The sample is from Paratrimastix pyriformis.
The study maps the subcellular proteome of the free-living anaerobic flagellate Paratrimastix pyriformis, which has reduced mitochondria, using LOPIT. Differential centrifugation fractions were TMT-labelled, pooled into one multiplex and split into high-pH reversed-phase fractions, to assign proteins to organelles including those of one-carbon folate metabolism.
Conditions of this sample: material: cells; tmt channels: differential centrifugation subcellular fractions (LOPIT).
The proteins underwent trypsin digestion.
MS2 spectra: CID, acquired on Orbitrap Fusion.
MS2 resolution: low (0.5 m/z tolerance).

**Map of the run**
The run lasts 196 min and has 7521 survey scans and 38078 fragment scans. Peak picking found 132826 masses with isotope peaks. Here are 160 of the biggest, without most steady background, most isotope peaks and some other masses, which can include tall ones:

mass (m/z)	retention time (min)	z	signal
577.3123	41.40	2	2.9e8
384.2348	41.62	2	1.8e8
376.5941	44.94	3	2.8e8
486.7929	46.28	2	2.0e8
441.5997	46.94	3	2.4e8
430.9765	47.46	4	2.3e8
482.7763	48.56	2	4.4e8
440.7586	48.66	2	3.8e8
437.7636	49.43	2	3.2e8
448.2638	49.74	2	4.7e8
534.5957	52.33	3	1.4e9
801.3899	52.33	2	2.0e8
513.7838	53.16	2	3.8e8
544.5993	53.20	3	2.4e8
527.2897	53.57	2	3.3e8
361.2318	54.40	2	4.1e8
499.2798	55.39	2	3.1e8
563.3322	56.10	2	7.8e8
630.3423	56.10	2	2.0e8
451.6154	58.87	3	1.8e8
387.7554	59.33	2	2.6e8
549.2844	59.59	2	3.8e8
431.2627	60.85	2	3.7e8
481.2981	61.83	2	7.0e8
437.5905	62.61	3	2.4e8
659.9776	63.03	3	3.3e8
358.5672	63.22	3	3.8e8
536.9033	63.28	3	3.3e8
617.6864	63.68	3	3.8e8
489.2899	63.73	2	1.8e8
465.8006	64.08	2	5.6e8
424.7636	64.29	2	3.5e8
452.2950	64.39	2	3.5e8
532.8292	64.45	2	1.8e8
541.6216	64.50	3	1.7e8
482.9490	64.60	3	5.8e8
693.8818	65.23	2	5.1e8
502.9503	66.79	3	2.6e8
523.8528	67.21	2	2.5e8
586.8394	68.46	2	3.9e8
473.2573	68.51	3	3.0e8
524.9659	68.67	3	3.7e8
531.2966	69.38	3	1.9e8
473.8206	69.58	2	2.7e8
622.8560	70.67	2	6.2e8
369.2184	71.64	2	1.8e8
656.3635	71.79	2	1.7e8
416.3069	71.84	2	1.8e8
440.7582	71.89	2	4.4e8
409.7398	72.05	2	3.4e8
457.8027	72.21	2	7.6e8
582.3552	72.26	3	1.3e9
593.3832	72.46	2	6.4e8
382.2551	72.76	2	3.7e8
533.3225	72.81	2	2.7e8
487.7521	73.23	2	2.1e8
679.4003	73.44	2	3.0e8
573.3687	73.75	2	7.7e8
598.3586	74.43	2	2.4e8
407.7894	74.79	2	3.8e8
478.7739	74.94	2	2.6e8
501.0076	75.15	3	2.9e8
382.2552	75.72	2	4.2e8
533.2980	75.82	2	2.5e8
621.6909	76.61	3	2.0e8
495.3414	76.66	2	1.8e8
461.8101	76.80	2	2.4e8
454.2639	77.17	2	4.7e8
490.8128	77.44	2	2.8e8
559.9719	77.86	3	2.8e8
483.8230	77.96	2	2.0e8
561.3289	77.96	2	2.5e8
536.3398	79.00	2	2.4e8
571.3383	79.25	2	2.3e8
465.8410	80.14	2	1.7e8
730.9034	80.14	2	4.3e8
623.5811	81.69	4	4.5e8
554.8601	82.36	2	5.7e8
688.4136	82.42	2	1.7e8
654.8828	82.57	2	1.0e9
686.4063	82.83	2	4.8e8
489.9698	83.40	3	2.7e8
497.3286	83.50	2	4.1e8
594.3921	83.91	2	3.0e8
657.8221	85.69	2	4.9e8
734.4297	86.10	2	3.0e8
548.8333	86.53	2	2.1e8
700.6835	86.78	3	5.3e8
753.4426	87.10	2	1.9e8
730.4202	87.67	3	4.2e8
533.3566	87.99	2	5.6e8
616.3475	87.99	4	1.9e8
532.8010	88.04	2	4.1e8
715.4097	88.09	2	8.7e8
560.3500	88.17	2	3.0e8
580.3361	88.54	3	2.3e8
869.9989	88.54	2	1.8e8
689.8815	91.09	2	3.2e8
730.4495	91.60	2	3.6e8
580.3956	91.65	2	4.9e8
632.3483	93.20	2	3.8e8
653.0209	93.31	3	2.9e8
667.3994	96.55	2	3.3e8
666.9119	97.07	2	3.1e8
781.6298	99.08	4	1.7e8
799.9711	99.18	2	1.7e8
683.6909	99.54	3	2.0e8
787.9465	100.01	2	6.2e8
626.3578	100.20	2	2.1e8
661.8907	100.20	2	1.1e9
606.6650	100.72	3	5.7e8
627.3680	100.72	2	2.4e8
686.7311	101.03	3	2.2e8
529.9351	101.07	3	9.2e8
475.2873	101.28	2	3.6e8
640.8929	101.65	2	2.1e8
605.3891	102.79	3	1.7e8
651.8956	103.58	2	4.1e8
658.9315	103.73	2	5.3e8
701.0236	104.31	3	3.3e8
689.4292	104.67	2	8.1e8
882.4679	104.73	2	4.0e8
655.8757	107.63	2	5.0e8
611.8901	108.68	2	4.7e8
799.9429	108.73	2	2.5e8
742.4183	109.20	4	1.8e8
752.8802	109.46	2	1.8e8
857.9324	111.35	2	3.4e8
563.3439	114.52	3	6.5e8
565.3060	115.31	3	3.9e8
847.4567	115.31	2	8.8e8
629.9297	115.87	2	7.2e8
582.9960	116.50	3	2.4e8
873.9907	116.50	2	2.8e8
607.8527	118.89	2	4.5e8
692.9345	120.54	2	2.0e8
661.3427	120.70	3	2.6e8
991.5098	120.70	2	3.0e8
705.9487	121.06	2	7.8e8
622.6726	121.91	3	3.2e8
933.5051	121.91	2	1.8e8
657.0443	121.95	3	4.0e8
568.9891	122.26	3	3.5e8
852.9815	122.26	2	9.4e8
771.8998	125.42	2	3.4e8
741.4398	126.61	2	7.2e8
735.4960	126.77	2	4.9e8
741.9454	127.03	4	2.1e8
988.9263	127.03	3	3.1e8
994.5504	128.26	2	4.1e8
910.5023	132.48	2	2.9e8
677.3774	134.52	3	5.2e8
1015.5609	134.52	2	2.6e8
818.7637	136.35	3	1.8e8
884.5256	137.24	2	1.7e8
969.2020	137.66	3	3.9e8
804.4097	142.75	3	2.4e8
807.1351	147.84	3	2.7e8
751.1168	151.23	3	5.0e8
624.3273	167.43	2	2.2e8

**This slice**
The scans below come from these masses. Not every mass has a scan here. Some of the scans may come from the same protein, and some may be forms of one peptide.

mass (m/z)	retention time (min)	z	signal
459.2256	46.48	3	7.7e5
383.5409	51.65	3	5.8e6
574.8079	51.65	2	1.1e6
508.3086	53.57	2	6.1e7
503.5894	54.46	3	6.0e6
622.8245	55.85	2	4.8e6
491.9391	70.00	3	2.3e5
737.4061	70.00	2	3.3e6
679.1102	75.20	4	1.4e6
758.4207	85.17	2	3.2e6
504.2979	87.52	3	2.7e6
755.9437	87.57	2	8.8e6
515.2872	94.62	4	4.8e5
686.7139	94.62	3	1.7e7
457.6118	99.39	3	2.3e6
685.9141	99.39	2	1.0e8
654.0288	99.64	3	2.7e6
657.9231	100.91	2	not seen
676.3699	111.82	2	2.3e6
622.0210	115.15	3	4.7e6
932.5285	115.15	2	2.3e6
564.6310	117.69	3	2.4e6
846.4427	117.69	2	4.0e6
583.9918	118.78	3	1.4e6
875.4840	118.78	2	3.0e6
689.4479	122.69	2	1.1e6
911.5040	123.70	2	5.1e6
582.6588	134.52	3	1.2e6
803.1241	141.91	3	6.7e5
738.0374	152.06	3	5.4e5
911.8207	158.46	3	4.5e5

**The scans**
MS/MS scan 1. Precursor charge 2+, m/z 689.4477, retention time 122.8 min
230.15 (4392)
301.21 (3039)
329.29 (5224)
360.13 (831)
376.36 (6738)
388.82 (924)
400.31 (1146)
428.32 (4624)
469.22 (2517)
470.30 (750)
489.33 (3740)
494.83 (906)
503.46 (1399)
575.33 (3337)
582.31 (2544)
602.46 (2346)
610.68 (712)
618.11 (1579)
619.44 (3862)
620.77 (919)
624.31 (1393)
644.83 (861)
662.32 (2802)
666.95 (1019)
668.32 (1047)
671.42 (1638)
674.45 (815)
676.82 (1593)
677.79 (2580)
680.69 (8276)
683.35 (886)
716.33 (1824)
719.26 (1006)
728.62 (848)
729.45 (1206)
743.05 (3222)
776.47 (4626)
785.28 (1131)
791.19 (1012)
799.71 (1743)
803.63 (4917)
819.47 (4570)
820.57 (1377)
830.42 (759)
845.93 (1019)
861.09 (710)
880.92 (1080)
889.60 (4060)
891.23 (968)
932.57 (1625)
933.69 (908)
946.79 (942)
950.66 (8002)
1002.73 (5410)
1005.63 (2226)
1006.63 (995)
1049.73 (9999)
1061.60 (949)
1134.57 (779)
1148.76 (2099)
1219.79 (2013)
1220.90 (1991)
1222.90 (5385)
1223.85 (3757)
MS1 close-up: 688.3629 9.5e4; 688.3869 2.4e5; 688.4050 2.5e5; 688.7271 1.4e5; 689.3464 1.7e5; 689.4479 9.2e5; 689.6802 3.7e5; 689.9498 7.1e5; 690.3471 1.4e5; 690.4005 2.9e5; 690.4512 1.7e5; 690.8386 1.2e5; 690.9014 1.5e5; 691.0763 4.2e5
Ranked matches: {"[TMT6plex]-VVFSNLLK[TMT6plex]": "99%"}
Source protein: Coatomer subunit gamma (PAPYR_2264, A0ABQ8UPY7)
Annotated peaks: y7 1049.73, prec-H2O++ 680.69, y6 950.66, y1 376.36, b7 1002.73, b1 329.29, y5 803.63, b5 776.47, b2 428.32, b6 889.60, y2 489.33, b3 575.33, a1 301.21, b4 662.32, y3 602.46, a2 400.31

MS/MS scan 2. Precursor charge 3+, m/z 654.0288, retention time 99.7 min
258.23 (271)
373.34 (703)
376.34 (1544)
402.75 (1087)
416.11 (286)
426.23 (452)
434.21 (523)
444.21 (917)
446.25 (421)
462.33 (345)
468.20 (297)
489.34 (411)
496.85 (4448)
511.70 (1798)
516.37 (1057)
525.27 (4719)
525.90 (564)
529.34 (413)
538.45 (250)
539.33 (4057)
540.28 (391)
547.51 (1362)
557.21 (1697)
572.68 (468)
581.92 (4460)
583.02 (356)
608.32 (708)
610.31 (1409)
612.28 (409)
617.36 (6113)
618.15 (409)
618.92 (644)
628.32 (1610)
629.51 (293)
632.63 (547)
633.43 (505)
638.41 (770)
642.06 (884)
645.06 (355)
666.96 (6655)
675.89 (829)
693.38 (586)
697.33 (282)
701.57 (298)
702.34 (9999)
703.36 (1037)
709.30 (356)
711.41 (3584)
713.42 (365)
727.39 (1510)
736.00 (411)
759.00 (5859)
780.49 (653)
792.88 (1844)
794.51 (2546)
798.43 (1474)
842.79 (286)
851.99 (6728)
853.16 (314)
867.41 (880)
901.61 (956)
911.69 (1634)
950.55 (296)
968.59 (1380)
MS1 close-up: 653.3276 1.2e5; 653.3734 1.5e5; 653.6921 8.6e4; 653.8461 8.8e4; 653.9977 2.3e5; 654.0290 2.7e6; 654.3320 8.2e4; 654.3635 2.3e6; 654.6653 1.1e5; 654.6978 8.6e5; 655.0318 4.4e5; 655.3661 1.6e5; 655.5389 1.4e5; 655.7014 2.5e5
Ranked matches: {"TGVDALAVAIGTSHGAYK[TMT6plex]": "99%"}
Source protein: fructose-bisphosphate aldolase (FBA, A0SNW9)
Annotated peaks: y12++ 702.34, y15++ 851.99, y11++ 666.96, y10++ 617.36, y13++ 759.00, y8++ 525.27, y9++ 581.92, y7++ 496.85, y2 539.33, b16++ 711.41, y14++ 794.51, b17++ 792.88, b6 557.21, b10 911.69, b7 628.32, y1 376.34, b8 727.39, b9 798.43, y3 610.31, b11 968.59, y5++ 402.75, y16++ 901.61, b5 444.21, b15++ 675.89, b4 373.34, b5-H2O 426.23, y2 isotope 540.28, b11-H2O 950.55, b7 isotope 629.51, b3 258.23

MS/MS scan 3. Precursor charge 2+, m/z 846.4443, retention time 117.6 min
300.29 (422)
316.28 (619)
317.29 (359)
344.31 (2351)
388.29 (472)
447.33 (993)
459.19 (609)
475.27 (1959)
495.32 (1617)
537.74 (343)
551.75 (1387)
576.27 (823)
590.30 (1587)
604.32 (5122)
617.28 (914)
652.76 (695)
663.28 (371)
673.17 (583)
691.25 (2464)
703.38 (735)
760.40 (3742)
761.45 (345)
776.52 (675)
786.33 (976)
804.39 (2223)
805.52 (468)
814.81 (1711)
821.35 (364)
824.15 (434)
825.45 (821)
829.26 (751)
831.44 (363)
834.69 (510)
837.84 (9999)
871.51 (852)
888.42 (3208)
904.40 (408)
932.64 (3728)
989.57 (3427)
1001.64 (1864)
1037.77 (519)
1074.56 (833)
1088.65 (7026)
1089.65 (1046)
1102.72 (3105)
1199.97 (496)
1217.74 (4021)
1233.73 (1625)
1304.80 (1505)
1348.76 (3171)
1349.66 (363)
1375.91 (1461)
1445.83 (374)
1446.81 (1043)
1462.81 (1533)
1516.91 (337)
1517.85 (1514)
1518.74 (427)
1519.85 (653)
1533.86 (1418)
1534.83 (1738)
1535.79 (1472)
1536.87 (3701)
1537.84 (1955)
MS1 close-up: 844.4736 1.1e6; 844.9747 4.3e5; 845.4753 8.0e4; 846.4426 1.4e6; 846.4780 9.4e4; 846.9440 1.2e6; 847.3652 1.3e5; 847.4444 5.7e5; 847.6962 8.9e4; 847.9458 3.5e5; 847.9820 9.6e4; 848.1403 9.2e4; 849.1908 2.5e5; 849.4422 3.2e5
Ranked matches: {"[TMT6plex]-NMESLQGIMAAAAR": "99%"}
Source protein: fructose-bisphosphate aldolase (FBA, A0SNW9)
Annotated peaks: prec-H2O++ 837.84, y11 1088.65, b3 604.32, y12 1217.74, y8 760.40, b6 932.64, b7 989.57, y9 888.42, y13 1348.76, b8 1102.72, b4 691.25, b1 344.31, b5 804.39, b2 475.27, y10 1001.64, b9 1233.73, y6 590.30, b13 1517.85, b10 1304.80, b11 1375.91, y11 isotope 1089.65, b12 1446.81, a2 447.33, b5-H2O 786.33, y9-NH3 871.51, a3 576.27, y7 703.38, a5 776.52, a1 316.28, y5 459.19, y4 388.29, b5 isotope 805.52, b13 isotope 1518.74, y3-NH3 300.29, a6 904.40, a4 663.28, y13 isotope 1349.66, y8 isotope 761.45

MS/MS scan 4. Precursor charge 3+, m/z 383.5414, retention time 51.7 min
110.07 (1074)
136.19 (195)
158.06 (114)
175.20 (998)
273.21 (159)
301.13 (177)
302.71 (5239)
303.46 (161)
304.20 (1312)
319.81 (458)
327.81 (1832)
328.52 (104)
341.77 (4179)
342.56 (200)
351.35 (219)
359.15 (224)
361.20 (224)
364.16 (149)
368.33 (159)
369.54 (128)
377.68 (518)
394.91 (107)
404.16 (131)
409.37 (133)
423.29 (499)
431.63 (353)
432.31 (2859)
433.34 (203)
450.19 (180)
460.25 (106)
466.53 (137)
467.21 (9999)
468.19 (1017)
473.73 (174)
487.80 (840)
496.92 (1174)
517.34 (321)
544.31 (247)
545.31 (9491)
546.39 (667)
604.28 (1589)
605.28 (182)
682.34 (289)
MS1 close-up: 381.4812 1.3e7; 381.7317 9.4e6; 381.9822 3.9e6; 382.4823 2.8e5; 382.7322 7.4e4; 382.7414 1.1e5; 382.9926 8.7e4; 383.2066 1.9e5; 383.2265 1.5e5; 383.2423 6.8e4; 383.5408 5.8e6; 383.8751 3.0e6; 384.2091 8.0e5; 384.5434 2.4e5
Ranked matches: {"[TMT6plex]-MALHYER": "99%"}
Source protein: Coatomer subunit gamma (PAPYR_2264, A0ABQ8UPY7)
Annotated peaks: y3 467.21, b3 545.31, y4++ 302.71, b4++ 341.77, b2 432.31, y4 604.28, y2 304.20, H immonium 110.07, y3 isotope 468.19, y1 175.20, b6++ 487.80, b3 isotope 546.39, prec-H2O+++ 377.68, b5++ 423.29, a3 517.34, b4 682.34, y5++ 359.15, b1 361.20, b2 isotope 433.34, y4 isotope 605.28

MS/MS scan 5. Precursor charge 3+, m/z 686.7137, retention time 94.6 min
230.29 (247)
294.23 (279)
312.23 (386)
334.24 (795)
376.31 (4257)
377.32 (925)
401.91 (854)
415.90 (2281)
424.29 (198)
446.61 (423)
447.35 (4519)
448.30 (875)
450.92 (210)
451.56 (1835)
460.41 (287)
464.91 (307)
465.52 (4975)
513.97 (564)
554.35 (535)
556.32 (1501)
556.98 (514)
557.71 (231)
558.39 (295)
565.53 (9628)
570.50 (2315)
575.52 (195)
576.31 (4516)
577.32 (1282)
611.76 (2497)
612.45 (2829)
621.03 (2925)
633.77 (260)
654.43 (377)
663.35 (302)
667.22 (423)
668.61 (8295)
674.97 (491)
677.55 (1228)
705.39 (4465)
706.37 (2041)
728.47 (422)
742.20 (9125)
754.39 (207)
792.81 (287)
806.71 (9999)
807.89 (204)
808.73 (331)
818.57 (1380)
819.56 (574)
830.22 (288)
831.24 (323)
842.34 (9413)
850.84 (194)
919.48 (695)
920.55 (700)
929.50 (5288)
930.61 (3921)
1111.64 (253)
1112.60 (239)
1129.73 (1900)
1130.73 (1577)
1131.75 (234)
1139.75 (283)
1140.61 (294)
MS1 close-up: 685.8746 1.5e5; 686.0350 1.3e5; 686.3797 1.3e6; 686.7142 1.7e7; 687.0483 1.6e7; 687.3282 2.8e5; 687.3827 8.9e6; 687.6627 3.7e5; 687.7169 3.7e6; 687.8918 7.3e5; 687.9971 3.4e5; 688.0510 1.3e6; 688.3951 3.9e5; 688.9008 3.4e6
Ranked matches: {"[TMT6plex]-GHAGDYVPLTLEEAK[TMT6plex]": "99%"}
Source protein: fructose-bisphosphate aldolase (FBA, A0SNW9)
Annotated peaks: b13++ 806.71, y8++ 565.53, b14++ 842.34, b12++ 742.20, b11-H2O++ 668.61, b7 929.50, b7++ 465.52, y2 447.35, y3 576.31, y4 705.39, y1 376.31, b7 isotope 930.61, b10++ 621.03, b10-H2O++ 611.76, b9++ 570.50, b6++ 415.90, y4 isotope 706.37, y8 1129.73, y8 isotope 1130.73, y8-H2O++ 556.32, y5 818.57, y3 isotope 577.32, b11++ 677.55, y1 isotope 377.32, y2 isotope 448.30, b5++ 334.24, y6 919.48, y5 isotope 819.56, b8++ 513.97, y3-H2O 558.39, y6++ 460.41, b9 1139.75, b2 424.29

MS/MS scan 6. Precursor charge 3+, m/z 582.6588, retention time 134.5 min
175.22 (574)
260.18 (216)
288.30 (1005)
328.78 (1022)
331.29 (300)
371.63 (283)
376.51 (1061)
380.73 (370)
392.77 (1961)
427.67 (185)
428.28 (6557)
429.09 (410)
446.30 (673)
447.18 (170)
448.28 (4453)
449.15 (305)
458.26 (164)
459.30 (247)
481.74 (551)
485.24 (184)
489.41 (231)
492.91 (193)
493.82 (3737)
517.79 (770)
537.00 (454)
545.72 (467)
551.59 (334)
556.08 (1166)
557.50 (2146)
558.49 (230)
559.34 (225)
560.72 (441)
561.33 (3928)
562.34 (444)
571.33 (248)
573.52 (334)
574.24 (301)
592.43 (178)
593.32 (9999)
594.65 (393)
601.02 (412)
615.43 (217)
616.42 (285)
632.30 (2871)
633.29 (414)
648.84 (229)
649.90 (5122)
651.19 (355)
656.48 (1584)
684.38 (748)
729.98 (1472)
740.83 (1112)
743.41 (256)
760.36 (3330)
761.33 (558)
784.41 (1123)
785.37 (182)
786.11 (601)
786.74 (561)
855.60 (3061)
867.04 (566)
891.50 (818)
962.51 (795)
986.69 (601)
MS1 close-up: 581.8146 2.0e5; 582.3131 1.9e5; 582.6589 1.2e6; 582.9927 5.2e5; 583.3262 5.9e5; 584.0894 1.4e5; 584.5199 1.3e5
Ranked matches: {"[TMT6plex]-VEVVQAMQALC[Carbamidomethyl]LR": "99%"}
Source protein: Coatomer subunit gamma (PAPYR_2264, A0ABQ8UPY7)
Annotated peaks: b9++ 593.32, b6++ 428.28, b10++ 649.90, y3 448.28, y4 561.33, b7++ 493.82, y6 760.36, b6 855.60, y5 632.30, b3 557.50, b5++ 392.77, b4 656.48, b11++ 729.98, b5 784.41, b4++ 328.78, y2 288.30, y7 891.50, y8 962.51, y7++ 446.30, b7 986.69, y1 175.22, y6 isotope 761.33, y8++ 481.74, y9++ 545.72, y4 isotope 562.34, y5 isotope 633.29, y6++ 380.73, y3 isotope 449.15, b3 isotope 558.49, b5 isotope 785.37, b2 458.26

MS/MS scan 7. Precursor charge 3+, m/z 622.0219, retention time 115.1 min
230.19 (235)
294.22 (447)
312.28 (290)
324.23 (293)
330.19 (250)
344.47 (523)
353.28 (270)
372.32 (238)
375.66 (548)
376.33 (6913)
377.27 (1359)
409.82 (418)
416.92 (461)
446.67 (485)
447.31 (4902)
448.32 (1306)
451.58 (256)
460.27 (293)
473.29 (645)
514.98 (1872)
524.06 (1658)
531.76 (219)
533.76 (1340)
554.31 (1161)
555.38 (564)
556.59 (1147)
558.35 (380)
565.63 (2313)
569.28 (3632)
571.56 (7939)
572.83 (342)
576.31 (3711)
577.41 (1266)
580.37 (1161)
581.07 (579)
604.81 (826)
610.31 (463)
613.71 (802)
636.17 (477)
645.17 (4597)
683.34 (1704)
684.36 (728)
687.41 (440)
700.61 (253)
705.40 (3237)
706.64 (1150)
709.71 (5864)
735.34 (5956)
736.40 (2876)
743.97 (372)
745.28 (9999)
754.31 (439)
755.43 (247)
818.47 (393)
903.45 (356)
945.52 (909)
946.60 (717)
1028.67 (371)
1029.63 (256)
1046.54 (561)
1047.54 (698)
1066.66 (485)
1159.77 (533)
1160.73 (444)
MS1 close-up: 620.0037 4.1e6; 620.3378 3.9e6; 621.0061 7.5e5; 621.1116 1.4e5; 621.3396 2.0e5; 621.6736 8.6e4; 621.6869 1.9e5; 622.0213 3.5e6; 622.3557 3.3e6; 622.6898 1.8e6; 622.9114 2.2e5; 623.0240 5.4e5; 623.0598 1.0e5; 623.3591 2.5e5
Against scan 5, this peptide measures about 194.08 Da lighter. Recurring here: scan 5's y1, y2, y3, y4, y5, y6++ and y8++. Shifted by that mass, divided by the ion's charge: scan 5's b7 to 735.34 (b5 here), b8++ to 416.92 (b6++ here), b9 to 945.52 (b7 here), b10++ to 524.06 (b8++ here), b11++ to 580.37 (b9++ here).
Ranked matches: {"[TMT6plex]-AGDYVPLTLEEAK[TMT6plex]": "99%"}
Source protein: fructose-bisphosphate aldolase (FBA, A0SNW9)
Annotated peaks: b12++ 745.28, b9-H2O++ 571.56, y1 376.33, b5 735.34, b11++ 709.71, y2 447.31, b10++ 645.17, y3 576.31, y4 705.40, b5 isotope 736.40, y8++ 565.63, b8-H2O++ 514.98, b8++ 524.06, y1 isotope 377.27, y2 isotope 448.32, y3 isotope 577.41, b9++ 580.37, b7 945.52, b3 473.29, b8 1046.54, b9 1159.77, b6++ 416.92, b9 isotope 1160.73, y5++ 409.82, y5 818.47, y3-H2O 558.35, y6++ 460.27, y4++ 353.28, a2 330.19

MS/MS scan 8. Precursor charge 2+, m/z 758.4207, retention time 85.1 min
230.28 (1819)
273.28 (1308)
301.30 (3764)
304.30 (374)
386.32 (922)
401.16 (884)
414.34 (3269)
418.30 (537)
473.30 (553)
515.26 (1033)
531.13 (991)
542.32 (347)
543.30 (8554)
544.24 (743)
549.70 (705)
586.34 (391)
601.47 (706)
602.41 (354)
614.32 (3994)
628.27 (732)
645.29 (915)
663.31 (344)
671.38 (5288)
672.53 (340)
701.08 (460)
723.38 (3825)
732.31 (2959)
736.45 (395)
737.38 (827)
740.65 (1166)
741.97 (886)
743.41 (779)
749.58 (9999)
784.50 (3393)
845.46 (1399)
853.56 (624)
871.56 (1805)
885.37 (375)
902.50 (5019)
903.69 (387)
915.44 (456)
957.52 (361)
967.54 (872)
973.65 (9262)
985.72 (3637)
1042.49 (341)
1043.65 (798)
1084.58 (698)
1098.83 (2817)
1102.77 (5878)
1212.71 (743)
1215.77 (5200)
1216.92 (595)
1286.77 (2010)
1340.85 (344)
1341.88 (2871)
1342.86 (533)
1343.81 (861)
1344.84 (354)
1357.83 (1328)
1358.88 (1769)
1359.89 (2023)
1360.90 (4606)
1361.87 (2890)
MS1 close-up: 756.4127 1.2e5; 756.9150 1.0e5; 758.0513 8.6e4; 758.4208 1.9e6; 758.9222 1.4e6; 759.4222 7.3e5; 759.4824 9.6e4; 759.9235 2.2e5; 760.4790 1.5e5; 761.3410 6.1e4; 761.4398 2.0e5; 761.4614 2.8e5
Ranked matches: {"[TMT6plex]-ALEAGLSNINER": "99%"}
Source protein: Coatomer subunit gamma (PAPYR_2264, A0ABQ8UPY7)
Annotated peaks: prec-H2O++ 749.58, y9 973.65, b3 543.30, y10 1102.77, b5 671.38, y11 1215.77, y8 902.50, b4 614.32, b1 301.30, b8 985.72, b6 784.50, b2 414.34, y6 732.31, b11 1341.88, b9 1098.83, b7 871.56, y7 845.46, a1 273.28, a3 515.26, y4 531.13, a2 386.32, y5 645.29, y3-NH3 401.16, b8-H2O 967.54, b10 1212.71, b3 isotope 544.24, y5-NH3 628.27, y10-H2O 1084.58, b7-H2O 853.56, y11 isotope 1216.92, y3 418.30, b11 isotope 1342.86, a4 586.34, y8 isotope 903.69, y8-NH3 885.37, y2 304.30, a8 957.52, b5 isotope 672.53

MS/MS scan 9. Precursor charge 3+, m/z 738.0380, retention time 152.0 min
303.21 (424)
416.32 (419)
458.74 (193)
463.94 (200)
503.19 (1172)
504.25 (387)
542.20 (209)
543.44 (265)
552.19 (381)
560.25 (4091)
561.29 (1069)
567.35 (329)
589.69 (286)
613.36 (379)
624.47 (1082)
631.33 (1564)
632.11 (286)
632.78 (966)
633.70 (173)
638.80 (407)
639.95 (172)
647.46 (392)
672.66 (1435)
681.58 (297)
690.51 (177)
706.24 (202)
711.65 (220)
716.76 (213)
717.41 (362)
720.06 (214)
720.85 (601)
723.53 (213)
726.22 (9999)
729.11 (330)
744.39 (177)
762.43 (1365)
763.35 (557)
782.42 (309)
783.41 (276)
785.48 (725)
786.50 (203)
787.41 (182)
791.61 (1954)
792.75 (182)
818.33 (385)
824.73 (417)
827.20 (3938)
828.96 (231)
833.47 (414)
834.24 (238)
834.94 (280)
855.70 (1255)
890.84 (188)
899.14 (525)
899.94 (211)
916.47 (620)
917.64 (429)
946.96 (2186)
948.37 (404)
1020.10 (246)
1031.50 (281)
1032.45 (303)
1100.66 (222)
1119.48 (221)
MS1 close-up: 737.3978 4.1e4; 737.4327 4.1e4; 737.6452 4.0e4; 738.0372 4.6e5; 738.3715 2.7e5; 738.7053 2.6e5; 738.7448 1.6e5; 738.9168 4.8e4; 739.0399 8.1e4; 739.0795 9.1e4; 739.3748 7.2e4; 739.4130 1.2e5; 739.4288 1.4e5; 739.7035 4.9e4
Ranked matches: {"[TMT6plex]-EAEILMDSFNAMAGSIQR": "99%"}
Source protein: PAS domain S-box protein (PAPYR_7768, A0ABQ8UG43)
Annotated peaks: b11++ 726.22, y5 560.25, b13++ or y15++ 827.20, b12++ 791.61, y6 631.33, y7 762.43, b14++ 855.70, y4 503.19, b9-H2O++ 624.47, y5 isotope 561.29, b5 785.48, b6 916.47, y7 isotope 763.35, b6 isotope 917.64, y2 303.21, y3 416.32, y8 833.47, y4 isotope 504.25, y6-H2O 613.36, b7 1031.50, b8-H2O 1100.66, b5 isotope 786.50

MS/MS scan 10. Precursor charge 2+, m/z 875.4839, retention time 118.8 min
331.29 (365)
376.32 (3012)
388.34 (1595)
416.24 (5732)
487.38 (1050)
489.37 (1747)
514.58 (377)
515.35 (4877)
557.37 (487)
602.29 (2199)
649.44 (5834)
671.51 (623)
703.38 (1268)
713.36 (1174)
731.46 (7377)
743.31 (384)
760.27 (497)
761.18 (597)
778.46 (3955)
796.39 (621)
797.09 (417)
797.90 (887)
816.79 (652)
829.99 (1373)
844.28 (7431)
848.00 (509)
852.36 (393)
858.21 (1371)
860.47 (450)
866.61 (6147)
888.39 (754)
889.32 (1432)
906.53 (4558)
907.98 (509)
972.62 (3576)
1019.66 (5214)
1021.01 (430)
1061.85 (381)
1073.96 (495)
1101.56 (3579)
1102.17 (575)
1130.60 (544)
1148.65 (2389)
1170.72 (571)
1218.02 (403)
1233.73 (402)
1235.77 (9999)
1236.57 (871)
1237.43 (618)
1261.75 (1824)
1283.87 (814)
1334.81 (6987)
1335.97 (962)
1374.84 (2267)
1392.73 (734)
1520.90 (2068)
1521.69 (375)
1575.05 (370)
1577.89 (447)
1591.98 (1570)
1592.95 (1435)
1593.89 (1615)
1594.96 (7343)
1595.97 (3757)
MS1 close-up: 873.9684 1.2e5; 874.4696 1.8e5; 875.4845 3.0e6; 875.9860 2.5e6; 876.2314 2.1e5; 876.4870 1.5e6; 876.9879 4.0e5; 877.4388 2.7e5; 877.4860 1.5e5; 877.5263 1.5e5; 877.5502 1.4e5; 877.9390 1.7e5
Ranked matches: {"[TMT6plex]-WVSEIQEC[Carbamidomethyl]LK[TMT6plex]": "99%"}
Source protein: Coatomer subunit gamma (PAPYR_2264, A0ABQ8UPY7)
Annotated peaks: y8 1235.77, b4 731.46, y9 1334.81, prec-H2O++ 866.61, y3 649.44, b1 416.24, y6 1019.66, b2 515.35, y5 906.53, y4 778.46, b7 1101.56, b6 972.62, y1 376.32, y7 1148.65, b9 1374.84, b3 602.29, b8 1261.75, y2 489.37, a1 388.34, a4 703.38, b4-H2O 713.36, a2 487.38, y9 isotope 1335.97, y7-H2O 1130.60, a8 1233.73

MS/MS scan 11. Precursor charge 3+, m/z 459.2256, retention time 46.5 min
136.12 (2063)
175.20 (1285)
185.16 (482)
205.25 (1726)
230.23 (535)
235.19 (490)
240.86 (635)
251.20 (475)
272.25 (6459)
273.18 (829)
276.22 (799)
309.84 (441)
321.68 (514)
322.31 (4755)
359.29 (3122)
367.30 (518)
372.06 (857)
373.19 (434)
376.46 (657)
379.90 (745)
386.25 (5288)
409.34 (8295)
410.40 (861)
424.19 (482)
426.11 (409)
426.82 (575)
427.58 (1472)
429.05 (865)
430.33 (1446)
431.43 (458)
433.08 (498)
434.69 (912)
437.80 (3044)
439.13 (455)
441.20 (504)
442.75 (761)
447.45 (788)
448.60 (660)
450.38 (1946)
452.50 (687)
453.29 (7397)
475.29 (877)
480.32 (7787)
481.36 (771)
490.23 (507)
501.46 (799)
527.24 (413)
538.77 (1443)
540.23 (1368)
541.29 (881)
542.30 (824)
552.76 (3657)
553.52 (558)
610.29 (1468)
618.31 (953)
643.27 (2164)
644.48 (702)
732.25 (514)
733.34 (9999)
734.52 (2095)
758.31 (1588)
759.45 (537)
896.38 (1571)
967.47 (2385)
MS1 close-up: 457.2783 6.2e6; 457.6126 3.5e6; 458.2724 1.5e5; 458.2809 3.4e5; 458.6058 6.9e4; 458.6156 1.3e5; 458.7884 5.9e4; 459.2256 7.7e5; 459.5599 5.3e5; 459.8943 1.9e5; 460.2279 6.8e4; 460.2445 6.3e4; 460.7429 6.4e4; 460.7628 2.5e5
Ranked matches: {"[TMT6plex]-EVC[Carbamidomethyl]DYAHPR": "99%"}
Source protein: fructose-bisphosphate aldolase (FBA, A0SNW9)
Annotated peaks: b4 733.34, y3 409.34, y4 480.32, prec-H2O+++ 453.29, y2 272.25, y5++ 322.31, b7++ 552.76, b1 359.29, b6 967.47, y5 643.27, b4 isotope 734.52, Y immonium 136.12, y3++ 205.25, y6 758.31, b5 896.38, a2 430.33, y1 175.20, b3 618.31, b6-H2O++ 475.29, y3 isotope 410.40, y4 isotope 481.36, y6++ 379.90, y4++ 240.86, y6 isotope 759.45, b4++ 367.30

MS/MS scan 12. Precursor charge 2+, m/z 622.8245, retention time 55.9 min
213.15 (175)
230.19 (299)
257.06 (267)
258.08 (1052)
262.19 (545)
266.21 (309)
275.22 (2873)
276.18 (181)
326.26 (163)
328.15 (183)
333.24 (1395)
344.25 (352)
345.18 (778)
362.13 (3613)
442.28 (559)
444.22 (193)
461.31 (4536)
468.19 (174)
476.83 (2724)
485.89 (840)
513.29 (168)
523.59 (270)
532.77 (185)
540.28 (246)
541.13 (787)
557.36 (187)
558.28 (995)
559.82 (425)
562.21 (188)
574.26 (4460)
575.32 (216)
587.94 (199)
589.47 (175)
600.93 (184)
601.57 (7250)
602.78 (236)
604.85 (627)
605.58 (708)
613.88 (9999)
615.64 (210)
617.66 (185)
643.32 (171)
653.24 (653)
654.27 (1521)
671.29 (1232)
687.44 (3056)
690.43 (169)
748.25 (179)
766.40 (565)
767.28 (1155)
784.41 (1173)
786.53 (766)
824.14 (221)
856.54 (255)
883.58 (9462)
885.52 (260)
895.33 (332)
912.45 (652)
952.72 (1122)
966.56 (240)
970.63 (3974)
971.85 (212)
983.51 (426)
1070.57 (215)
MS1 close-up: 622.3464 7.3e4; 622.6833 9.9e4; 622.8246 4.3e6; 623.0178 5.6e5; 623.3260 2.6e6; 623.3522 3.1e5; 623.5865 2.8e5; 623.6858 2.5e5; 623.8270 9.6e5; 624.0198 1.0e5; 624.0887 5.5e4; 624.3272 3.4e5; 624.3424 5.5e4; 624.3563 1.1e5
Ranked matches: {"C[Carbamidomethyl]NSPVIIQASR": "99%"}
Source protein: fructose-bisphosphate aldolase (FBA, A0SNW9)
Annotated peaks: prec-H2O++ 613.88, y8 883.58, y4 461.31, y5 574.26, y9 970.63, b3 362.13, y6 687.44, b2 275.22, y9-H2O++ 476.83, b6-NH3 654.27, y3 333.24, b6 671.29, b7 784.41, b7-NH3 767.28, b2-NH3 258.08, b5 558.28, y9++ 485.89, b3-NH3 345.18, y7 786.53, b8 912.45, b7-H2O 766.40, y2 262.19, b9 983.51, b2-H2O 257.06, b5-H2O 540.28, b9-NH3 966.56, y5 isotope 575.32, b10 1070.57

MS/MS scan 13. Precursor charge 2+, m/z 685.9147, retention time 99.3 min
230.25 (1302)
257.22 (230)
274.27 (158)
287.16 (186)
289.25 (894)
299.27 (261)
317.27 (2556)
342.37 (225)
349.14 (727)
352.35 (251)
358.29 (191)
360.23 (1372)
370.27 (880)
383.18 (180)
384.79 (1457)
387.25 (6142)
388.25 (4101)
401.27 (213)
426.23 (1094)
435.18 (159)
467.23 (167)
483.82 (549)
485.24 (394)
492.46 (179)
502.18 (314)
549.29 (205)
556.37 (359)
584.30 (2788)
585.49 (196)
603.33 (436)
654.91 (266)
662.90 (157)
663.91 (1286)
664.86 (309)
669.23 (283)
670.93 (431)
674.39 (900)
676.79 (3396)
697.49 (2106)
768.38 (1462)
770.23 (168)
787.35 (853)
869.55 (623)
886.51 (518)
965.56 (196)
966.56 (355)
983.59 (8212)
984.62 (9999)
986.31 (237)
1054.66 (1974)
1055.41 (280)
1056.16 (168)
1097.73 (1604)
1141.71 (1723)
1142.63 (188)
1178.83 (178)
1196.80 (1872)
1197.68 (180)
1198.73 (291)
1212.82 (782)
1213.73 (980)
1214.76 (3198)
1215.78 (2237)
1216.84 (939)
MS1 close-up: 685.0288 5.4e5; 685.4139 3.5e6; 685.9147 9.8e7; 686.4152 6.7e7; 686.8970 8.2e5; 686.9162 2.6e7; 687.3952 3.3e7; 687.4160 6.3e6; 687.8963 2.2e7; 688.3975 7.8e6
Ranked matches: {"[TMT6plex]-SAPVLATDLVR": "99%"}
Source protein: fructose-bisphosphate aldolase (FBA, A0SNW9)
Annotated peaks: b8 984.62, y9 983.59, y3 387.25, prec-H2O++ 676.79, b4 584.30, b1 317.27, b5 697.49, y10 1054.66, b10 1196.80, b9 1097.73, b6 768.38, a2 360.23, y6 674.39, a1 289.25, b2-H2O or y3-NH3 370.27, y7 787.35, y8 886.51, y5 603.33, a4 556.37, y4 502.18, y2-NH3 257.22, y9-H2O 965.56, b10 isotope 1197.68, y2 274.27

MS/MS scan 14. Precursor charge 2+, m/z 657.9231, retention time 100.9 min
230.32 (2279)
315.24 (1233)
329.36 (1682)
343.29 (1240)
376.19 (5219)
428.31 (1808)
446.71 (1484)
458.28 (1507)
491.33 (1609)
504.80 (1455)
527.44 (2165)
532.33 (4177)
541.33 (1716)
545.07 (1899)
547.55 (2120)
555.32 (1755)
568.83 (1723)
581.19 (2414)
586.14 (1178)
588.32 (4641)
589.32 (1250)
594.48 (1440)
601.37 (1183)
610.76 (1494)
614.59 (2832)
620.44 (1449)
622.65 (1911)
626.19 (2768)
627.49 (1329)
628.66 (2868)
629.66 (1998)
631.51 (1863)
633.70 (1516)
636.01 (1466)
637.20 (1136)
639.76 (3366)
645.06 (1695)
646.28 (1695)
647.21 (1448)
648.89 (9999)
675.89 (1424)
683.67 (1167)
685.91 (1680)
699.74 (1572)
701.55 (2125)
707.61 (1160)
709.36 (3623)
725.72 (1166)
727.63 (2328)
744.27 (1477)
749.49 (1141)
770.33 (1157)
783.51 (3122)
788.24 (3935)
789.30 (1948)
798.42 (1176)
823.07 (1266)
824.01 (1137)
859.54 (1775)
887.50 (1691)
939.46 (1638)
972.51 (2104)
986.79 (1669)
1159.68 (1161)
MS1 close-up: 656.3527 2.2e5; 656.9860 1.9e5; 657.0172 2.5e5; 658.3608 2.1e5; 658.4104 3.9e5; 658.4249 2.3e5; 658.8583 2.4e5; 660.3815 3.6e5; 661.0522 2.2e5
Ranked matches: {"[TMT6plex]-VVVSLPDK[TMT6plex]": "99%"}
Source protein: Coatomer subunit gamma (PAPYR_2264, A0ABQ8UPY7)
Annotated peaks: prec-H2O++ 648.89, y1 376.19, y3 588.32, y5 788.24, b4 614.59, b5 727.63, b3 527.44, y4 701.55, y5 isotope 789.30, b2 428.31, y6 887.50, b1 329.36, y7 986.79, b7 939.46, y2 491.33, y3 isotope 589.32

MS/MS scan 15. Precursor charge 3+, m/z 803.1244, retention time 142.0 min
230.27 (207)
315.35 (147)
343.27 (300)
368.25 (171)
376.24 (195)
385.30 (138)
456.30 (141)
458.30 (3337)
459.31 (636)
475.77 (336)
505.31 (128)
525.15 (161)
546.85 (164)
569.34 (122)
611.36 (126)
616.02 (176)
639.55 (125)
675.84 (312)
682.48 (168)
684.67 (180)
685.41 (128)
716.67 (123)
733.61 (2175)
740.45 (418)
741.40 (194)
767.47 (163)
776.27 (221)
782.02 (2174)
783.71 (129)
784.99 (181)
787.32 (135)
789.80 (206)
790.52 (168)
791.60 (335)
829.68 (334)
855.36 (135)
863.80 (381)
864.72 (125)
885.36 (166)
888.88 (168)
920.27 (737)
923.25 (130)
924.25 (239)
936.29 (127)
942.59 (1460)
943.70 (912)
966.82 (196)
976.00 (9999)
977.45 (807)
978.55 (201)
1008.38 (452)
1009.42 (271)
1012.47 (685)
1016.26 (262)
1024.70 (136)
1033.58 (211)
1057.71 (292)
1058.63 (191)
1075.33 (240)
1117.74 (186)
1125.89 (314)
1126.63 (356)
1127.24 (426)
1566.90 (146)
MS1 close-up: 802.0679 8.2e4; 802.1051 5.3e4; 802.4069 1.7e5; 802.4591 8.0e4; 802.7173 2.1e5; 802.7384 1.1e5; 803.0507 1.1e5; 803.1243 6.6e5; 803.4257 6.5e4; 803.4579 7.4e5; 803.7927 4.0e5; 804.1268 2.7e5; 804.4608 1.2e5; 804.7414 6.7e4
Ranked matches: {"[TMT6plex]-IDPNAPVREEDIFLLAPLR": "99%"}
Source protein: Uncharacterized protein (PAPYR_3491, A0ABQ8UPQ2)
Annotated peaks: y17++ 976.00, b2 458.30, b11++ 733.61, y8 942.59, y8 isotope 943.70, b14++ 920.27, b2 isotope 459.31, b5 740.45, b13++ 863.80, y7 829.68, b10++ 675.84, b1 343.27, y9 1057.71, b12++ 789.80, b5 isotope 741.40, y9 isotope 1058.63

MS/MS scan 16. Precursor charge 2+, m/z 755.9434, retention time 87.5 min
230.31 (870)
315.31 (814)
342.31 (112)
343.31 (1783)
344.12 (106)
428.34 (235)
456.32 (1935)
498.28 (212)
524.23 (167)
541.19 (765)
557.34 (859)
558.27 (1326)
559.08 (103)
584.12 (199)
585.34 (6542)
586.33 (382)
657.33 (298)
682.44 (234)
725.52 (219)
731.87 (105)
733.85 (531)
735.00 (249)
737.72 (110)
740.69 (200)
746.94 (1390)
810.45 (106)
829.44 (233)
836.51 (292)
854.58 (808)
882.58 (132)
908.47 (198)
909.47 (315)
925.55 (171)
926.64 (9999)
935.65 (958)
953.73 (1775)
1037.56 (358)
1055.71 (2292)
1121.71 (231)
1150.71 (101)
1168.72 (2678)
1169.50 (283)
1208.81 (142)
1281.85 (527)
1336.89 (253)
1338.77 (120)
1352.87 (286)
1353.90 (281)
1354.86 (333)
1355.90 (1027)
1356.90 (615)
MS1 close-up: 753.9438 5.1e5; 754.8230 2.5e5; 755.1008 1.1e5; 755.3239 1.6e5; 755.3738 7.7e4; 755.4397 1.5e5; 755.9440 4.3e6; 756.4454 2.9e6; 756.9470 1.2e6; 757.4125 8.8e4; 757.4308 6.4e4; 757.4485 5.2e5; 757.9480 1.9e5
Ranked matches: {"[TMT6plex]-LLEPATVPASQR": "99%"}
Source protein: Coatomer subunit gamma (PAPYR_2264, A0ABQ8UPY7)
Annotated peaks: y9 926.64, b3 585.34, y11 1168.72, y10 1055.71, b2 456.32, b1 343.31, b7 953.73, prec-H2O++ 746.94, y5 558.27, b7-H2O 935.65, a3 557.34, a1 315.31, b6 854.58, y5-NH3 541.19, b3 isotope 586.33, y10-H2O 1037.56, y9-NH3 909.47, y6 657.33, b6-H2O 836.51, b11 1336.89, a2 428.34, b4 682.44, y8 829.44, b9 1121.71, a5 725.52, b10 1208.81, y5 isotope 559.08, y11-H2O 1150.71

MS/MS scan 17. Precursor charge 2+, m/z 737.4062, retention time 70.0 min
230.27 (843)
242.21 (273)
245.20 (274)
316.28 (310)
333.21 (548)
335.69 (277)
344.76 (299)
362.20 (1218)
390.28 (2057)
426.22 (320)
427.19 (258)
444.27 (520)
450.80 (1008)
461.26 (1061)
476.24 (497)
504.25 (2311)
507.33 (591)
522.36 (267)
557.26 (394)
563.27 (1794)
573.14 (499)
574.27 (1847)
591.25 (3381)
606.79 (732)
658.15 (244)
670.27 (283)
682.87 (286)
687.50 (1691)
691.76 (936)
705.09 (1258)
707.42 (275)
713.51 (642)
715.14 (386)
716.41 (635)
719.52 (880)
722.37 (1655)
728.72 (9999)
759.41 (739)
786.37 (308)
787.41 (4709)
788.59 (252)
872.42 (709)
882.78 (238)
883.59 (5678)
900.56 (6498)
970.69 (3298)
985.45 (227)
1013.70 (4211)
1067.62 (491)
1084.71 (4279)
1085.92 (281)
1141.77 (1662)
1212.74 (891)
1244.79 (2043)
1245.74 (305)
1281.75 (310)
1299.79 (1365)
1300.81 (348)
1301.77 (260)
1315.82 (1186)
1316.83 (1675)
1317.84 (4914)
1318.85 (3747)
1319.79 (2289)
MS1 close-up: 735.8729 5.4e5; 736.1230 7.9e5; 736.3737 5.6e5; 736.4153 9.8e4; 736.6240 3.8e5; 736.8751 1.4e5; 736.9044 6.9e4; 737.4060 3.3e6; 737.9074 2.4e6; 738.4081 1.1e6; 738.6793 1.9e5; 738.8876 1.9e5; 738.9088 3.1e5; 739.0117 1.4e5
Compared with scan 12, the neutral mass is about 229.16 Da heavier. Shared peaks include scan 12's y3, y4, y6, y8 and y9. Moved by the same mass: scan 12's b2 to 504.25, b3 to 591.25, b5 to 787.41, b6 to 900.56, b7 to 1013.70.
Ranked matches: {"[TMT6plex]-C[Carbamidomethyl]NSPVIIQASR": "99%"}
Source protein: fructose-bisphosphate aldolase (FBA, A0SNW9)
Annotated peaks: prec-H2O++ 728.72, b6 900.56, y8 883.59, b5 787.41, y10 1084.71, b7 1013.70, b3 591.25, y9 970.69, b2 504.25, b1 390.28, y5 or b3-NH3 574.27, a3 563.27, y6 687.50, b8 1141.77, b10 1299.79, a1 362.20, y4 461.26, b9 1212.74, a5 759.41, y3 333.21, y4-NH3 444.27, a2 476.24, y10-NH3 1067.62, y5-NH3 557.26, b10 isotope 1300.81, y3-NH3 316.28, b10-H2O 1281.75, y2-NH3 245.20, b5 isotope 788.59

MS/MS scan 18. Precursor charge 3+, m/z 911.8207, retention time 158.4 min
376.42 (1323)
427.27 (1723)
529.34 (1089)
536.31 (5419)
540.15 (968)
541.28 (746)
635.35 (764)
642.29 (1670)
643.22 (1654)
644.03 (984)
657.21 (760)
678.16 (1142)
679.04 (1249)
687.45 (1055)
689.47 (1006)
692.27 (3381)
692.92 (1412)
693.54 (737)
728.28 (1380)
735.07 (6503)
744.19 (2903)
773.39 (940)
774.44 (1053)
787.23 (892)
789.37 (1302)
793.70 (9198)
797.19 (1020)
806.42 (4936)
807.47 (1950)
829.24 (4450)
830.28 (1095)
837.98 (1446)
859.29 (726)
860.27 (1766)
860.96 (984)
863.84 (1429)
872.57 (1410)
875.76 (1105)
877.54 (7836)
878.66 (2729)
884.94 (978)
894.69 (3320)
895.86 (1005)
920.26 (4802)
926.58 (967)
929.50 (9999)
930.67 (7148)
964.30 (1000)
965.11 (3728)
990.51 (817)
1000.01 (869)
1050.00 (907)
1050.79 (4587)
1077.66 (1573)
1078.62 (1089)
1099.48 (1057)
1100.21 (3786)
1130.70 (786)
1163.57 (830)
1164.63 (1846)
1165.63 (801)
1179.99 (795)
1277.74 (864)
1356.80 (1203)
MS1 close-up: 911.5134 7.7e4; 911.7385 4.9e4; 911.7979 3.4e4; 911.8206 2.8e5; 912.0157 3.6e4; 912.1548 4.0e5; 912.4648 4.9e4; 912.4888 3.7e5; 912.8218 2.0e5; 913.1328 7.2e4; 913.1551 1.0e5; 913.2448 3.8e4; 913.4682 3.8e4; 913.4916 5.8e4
Ranked matches: {"[TMT6plex]-M[Oxidation]PEAVGVPMESIVASIANGVC[Carbamidomethyl]K[TMT6plex]": "98%"}
Source protein: fructose-bisphosphate aldolase (FBA, A0SNW9)
Annotated peaks: b7 929.50, b13++ 793.70, y6 877.54, b7 isotope 930.67, b12-H2O++ 735.07, y2 536.31, y5 806.42, b16-H2O++ 920.26, b14++ 829.24, y4 692.27, b12++ 744.19, y6 isotope 878.66, y5 isotope 807.47, y8 1077.66, b15++ 872.57, y1 376.42, y13++ or y5-NH3 789.37, y8 isotope 1078.62, b20++ 1099.48, b11++ 687.45, b5 773.39, b19++ 1050.00, y7 990.51, b21++ 1179.99, y3 635.35

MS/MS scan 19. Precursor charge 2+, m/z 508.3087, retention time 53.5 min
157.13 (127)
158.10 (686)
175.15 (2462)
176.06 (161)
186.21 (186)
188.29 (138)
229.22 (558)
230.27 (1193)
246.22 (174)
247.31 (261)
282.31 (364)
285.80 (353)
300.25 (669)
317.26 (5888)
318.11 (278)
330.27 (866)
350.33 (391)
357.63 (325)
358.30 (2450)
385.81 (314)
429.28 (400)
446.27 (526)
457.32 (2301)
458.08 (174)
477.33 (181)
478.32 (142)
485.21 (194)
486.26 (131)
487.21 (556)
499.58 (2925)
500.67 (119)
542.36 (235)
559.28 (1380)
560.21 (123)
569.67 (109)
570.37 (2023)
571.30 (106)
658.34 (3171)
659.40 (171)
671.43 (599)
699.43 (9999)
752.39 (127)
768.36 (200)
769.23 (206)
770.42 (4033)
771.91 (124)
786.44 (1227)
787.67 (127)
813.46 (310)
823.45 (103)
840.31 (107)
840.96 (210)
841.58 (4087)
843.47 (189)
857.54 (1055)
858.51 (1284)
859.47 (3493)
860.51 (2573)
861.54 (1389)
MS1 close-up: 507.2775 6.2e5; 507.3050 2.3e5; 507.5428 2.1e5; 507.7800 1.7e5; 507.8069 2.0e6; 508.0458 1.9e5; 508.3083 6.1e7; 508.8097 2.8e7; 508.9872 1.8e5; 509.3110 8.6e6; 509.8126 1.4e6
Ranked matches: {"[TMT6plex]-QVLEAAR": "99%"}
Source protein: fructose-bisphosphate aldolase (FBA, A0SNW9)
Annotated peaks: b4 699.43, y3 317.26, b6 841.58, b5 770.42, y6 658.34, prec-H2O++ 499.58, y1 175.15, b1 358.30, b2 457.32, b3 570.37, y5 559.28, a1 330.27, y1-NH3 158.10, y3-NH3 300.25, a4 671.43, y2-NH3 229.22, y4 446.27, a6 813.46, y6 isotope 659.40, y5 isotope 560.21, b3 isotope 571.30

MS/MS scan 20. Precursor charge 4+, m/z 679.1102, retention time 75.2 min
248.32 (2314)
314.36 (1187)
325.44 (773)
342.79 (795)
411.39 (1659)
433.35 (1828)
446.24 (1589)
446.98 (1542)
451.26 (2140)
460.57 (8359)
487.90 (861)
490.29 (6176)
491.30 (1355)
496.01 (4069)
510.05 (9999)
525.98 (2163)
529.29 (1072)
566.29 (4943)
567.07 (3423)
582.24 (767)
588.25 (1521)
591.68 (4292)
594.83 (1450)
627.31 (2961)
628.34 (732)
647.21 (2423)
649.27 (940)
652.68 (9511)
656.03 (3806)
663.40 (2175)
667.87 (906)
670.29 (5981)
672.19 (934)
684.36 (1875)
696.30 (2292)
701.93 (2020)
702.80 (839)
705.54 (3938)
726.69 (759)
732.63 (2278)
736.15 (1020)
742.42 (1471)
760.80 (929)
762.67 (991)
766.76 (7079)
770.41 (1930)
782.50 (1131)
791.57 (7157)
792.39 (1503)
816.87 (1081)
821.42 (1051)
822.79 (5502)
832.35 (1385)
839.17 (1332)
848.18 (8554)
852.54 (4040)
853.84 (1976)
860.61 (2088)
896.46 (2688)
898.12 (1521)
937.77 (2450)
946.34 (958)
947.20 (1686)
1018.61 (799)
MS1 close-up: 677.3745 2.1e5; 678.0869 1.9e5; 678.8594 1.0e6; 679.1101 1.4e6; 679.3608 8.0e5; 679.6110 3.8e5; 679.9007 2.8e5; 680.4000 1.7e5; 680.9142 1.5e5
Ranked matches: unidentified

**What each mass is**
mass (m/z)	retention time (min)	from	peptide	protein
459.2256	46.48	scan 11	[TMT6plex]-EVC[Carbamidomethyl]DYAHPR	FBA
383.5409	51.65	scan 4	[TMT6plex]-MALHYER	Coatomer subunit gamma (A0ABQ8UPY7)
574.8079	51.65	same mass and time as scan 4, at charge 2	[TMT6plex]-MALHYER	Coatomer subunit gamma (A0ABQ8UPY7)
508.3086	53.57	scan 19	[TMT6plex]-QVLEAAR	FBA
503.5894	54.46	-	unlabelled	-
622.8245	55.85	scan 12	C[Carbamidomethyl]NSPVIIQASR	FBA
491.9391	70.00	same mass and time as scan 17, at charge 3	[TMT6plex]-C[Carbamidomethyl]NSPVIIQASR	FBA
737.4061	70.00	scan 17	[TMT6plex]-C[Carbamidomethyl]NSPVIIQASR	FBA
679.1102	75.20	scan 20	unlabelled	-
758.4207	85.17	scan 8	[TMT6plex]-ALEAGLSNINER	Coatomer subunit gamma (A0ABQ8UPY7)
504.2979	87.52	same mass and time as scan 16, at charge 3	[TMT6plex]-LLEPATVPASQR	Coatomer subunit gamma (A0ABQ8UPY7)
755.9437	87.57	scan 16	[TMT6plex]-LLEPATVPASQR	Coatomer subunit gamma (A0ABQ8UPY7)
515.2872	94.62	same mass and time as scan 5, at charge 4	[TMT6plex]-GHAGDYVPLTLEEAK[TMT6plex]	FBA
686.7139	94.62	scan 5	[TMT6plex]-GHAGDYVPLTLEEAK[TMT6plex]	FBA
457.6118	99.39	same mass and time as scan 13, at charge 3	[TMT6plex]-SAPVLATDLVR	FBA
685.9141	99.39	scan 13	[TMT6plex]-SAPVLATDLVR	FBA
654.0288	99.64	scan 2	TGVDALAVAIGTSHGAYK[TMT6plex]	FBA
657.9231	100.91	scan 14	[TMT6plex]-VVVSLPDK[TMT6plex]	Coatomer subunit gamma (A0ABQ8UPY7)
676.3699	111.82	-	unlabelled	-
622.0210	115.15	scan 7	[TMT6plex]-AGDYVPLTLEEAK[TMT6plex]	FBA
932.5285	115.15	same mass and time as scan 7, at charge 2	[TMT6plex]-AGDYVPLTLEEAK[TMT6plex]	FBA
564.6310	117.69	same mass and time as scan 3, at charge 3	[TMT6plex]-NMESLQGIMAAAAR	FBA
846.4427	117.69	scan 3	[TMT6plex]-NMESLQGIMAAAAR	FBA
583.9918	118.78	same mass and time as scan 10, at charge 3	[TMT6plex]-WVSEIQEC[Carbamidomethyl]LK[TMT6plex]	Coatomer subunit gamma (A0ABQ8UPY7)
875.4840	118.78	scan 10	[TMT6plex]-WVSEIQEC[Carbamidomethyl]LK[TMT6plex]	Coatomer subunit gamma (A0ABQ8UPY7)
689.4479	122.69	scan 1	[TMT6plex]-VVFSNLLK[TMT6plex]	Coatomer subunit gamma (A0ABQ8UPY7)
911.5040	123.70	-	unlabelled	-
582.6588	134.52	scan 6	[TMT6plex]-VEVVQAMQALC[Carbamidomethyl]LR	Coatomer subunit gamma (A0ABQ8UPY7)
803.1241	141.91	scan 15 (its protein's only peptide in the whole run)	[TMT6plex]-IDPNAPVREEDIFLLAPLR	Uncharacterized protein (A0ABQ8UPQ2) (rests on one peptide)
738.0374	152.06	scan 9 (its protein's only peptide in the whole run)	[TMT6plex]-EAEILMDSFNAMAGSIQR	PAS domain S-box protein (A0ABQ8UG43) (rests on one peptide)
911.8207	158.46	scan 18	[TMT6plex]-M[Oxidation]PEAVGVPMESIVASIANGVC[Carbamidomethyl]K[TMT6plex]	FBA

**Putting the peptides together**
- Scans 1, 4, 6, 8, 10, 14 and 16: 7 peptides of Coatomer subunit gamma (PAPYR_2264, A0ABQ8UPY7). These scans cover residues 253-262, 334-345, 353-360, 455-467, 607-613, 643-654 and 870-877 of its 1022 residues.
- Scans 2, 3, 5, 7, 11, 12, 13, 17, 18 and 19: 9 peptides of fructose-bisphosphate aldolase (FBA, A0SNW9). These scans cover residues 8-14, 27-51, 120-128, 165-182, 185-195, 228-249 and 303-317 of its 323 residues.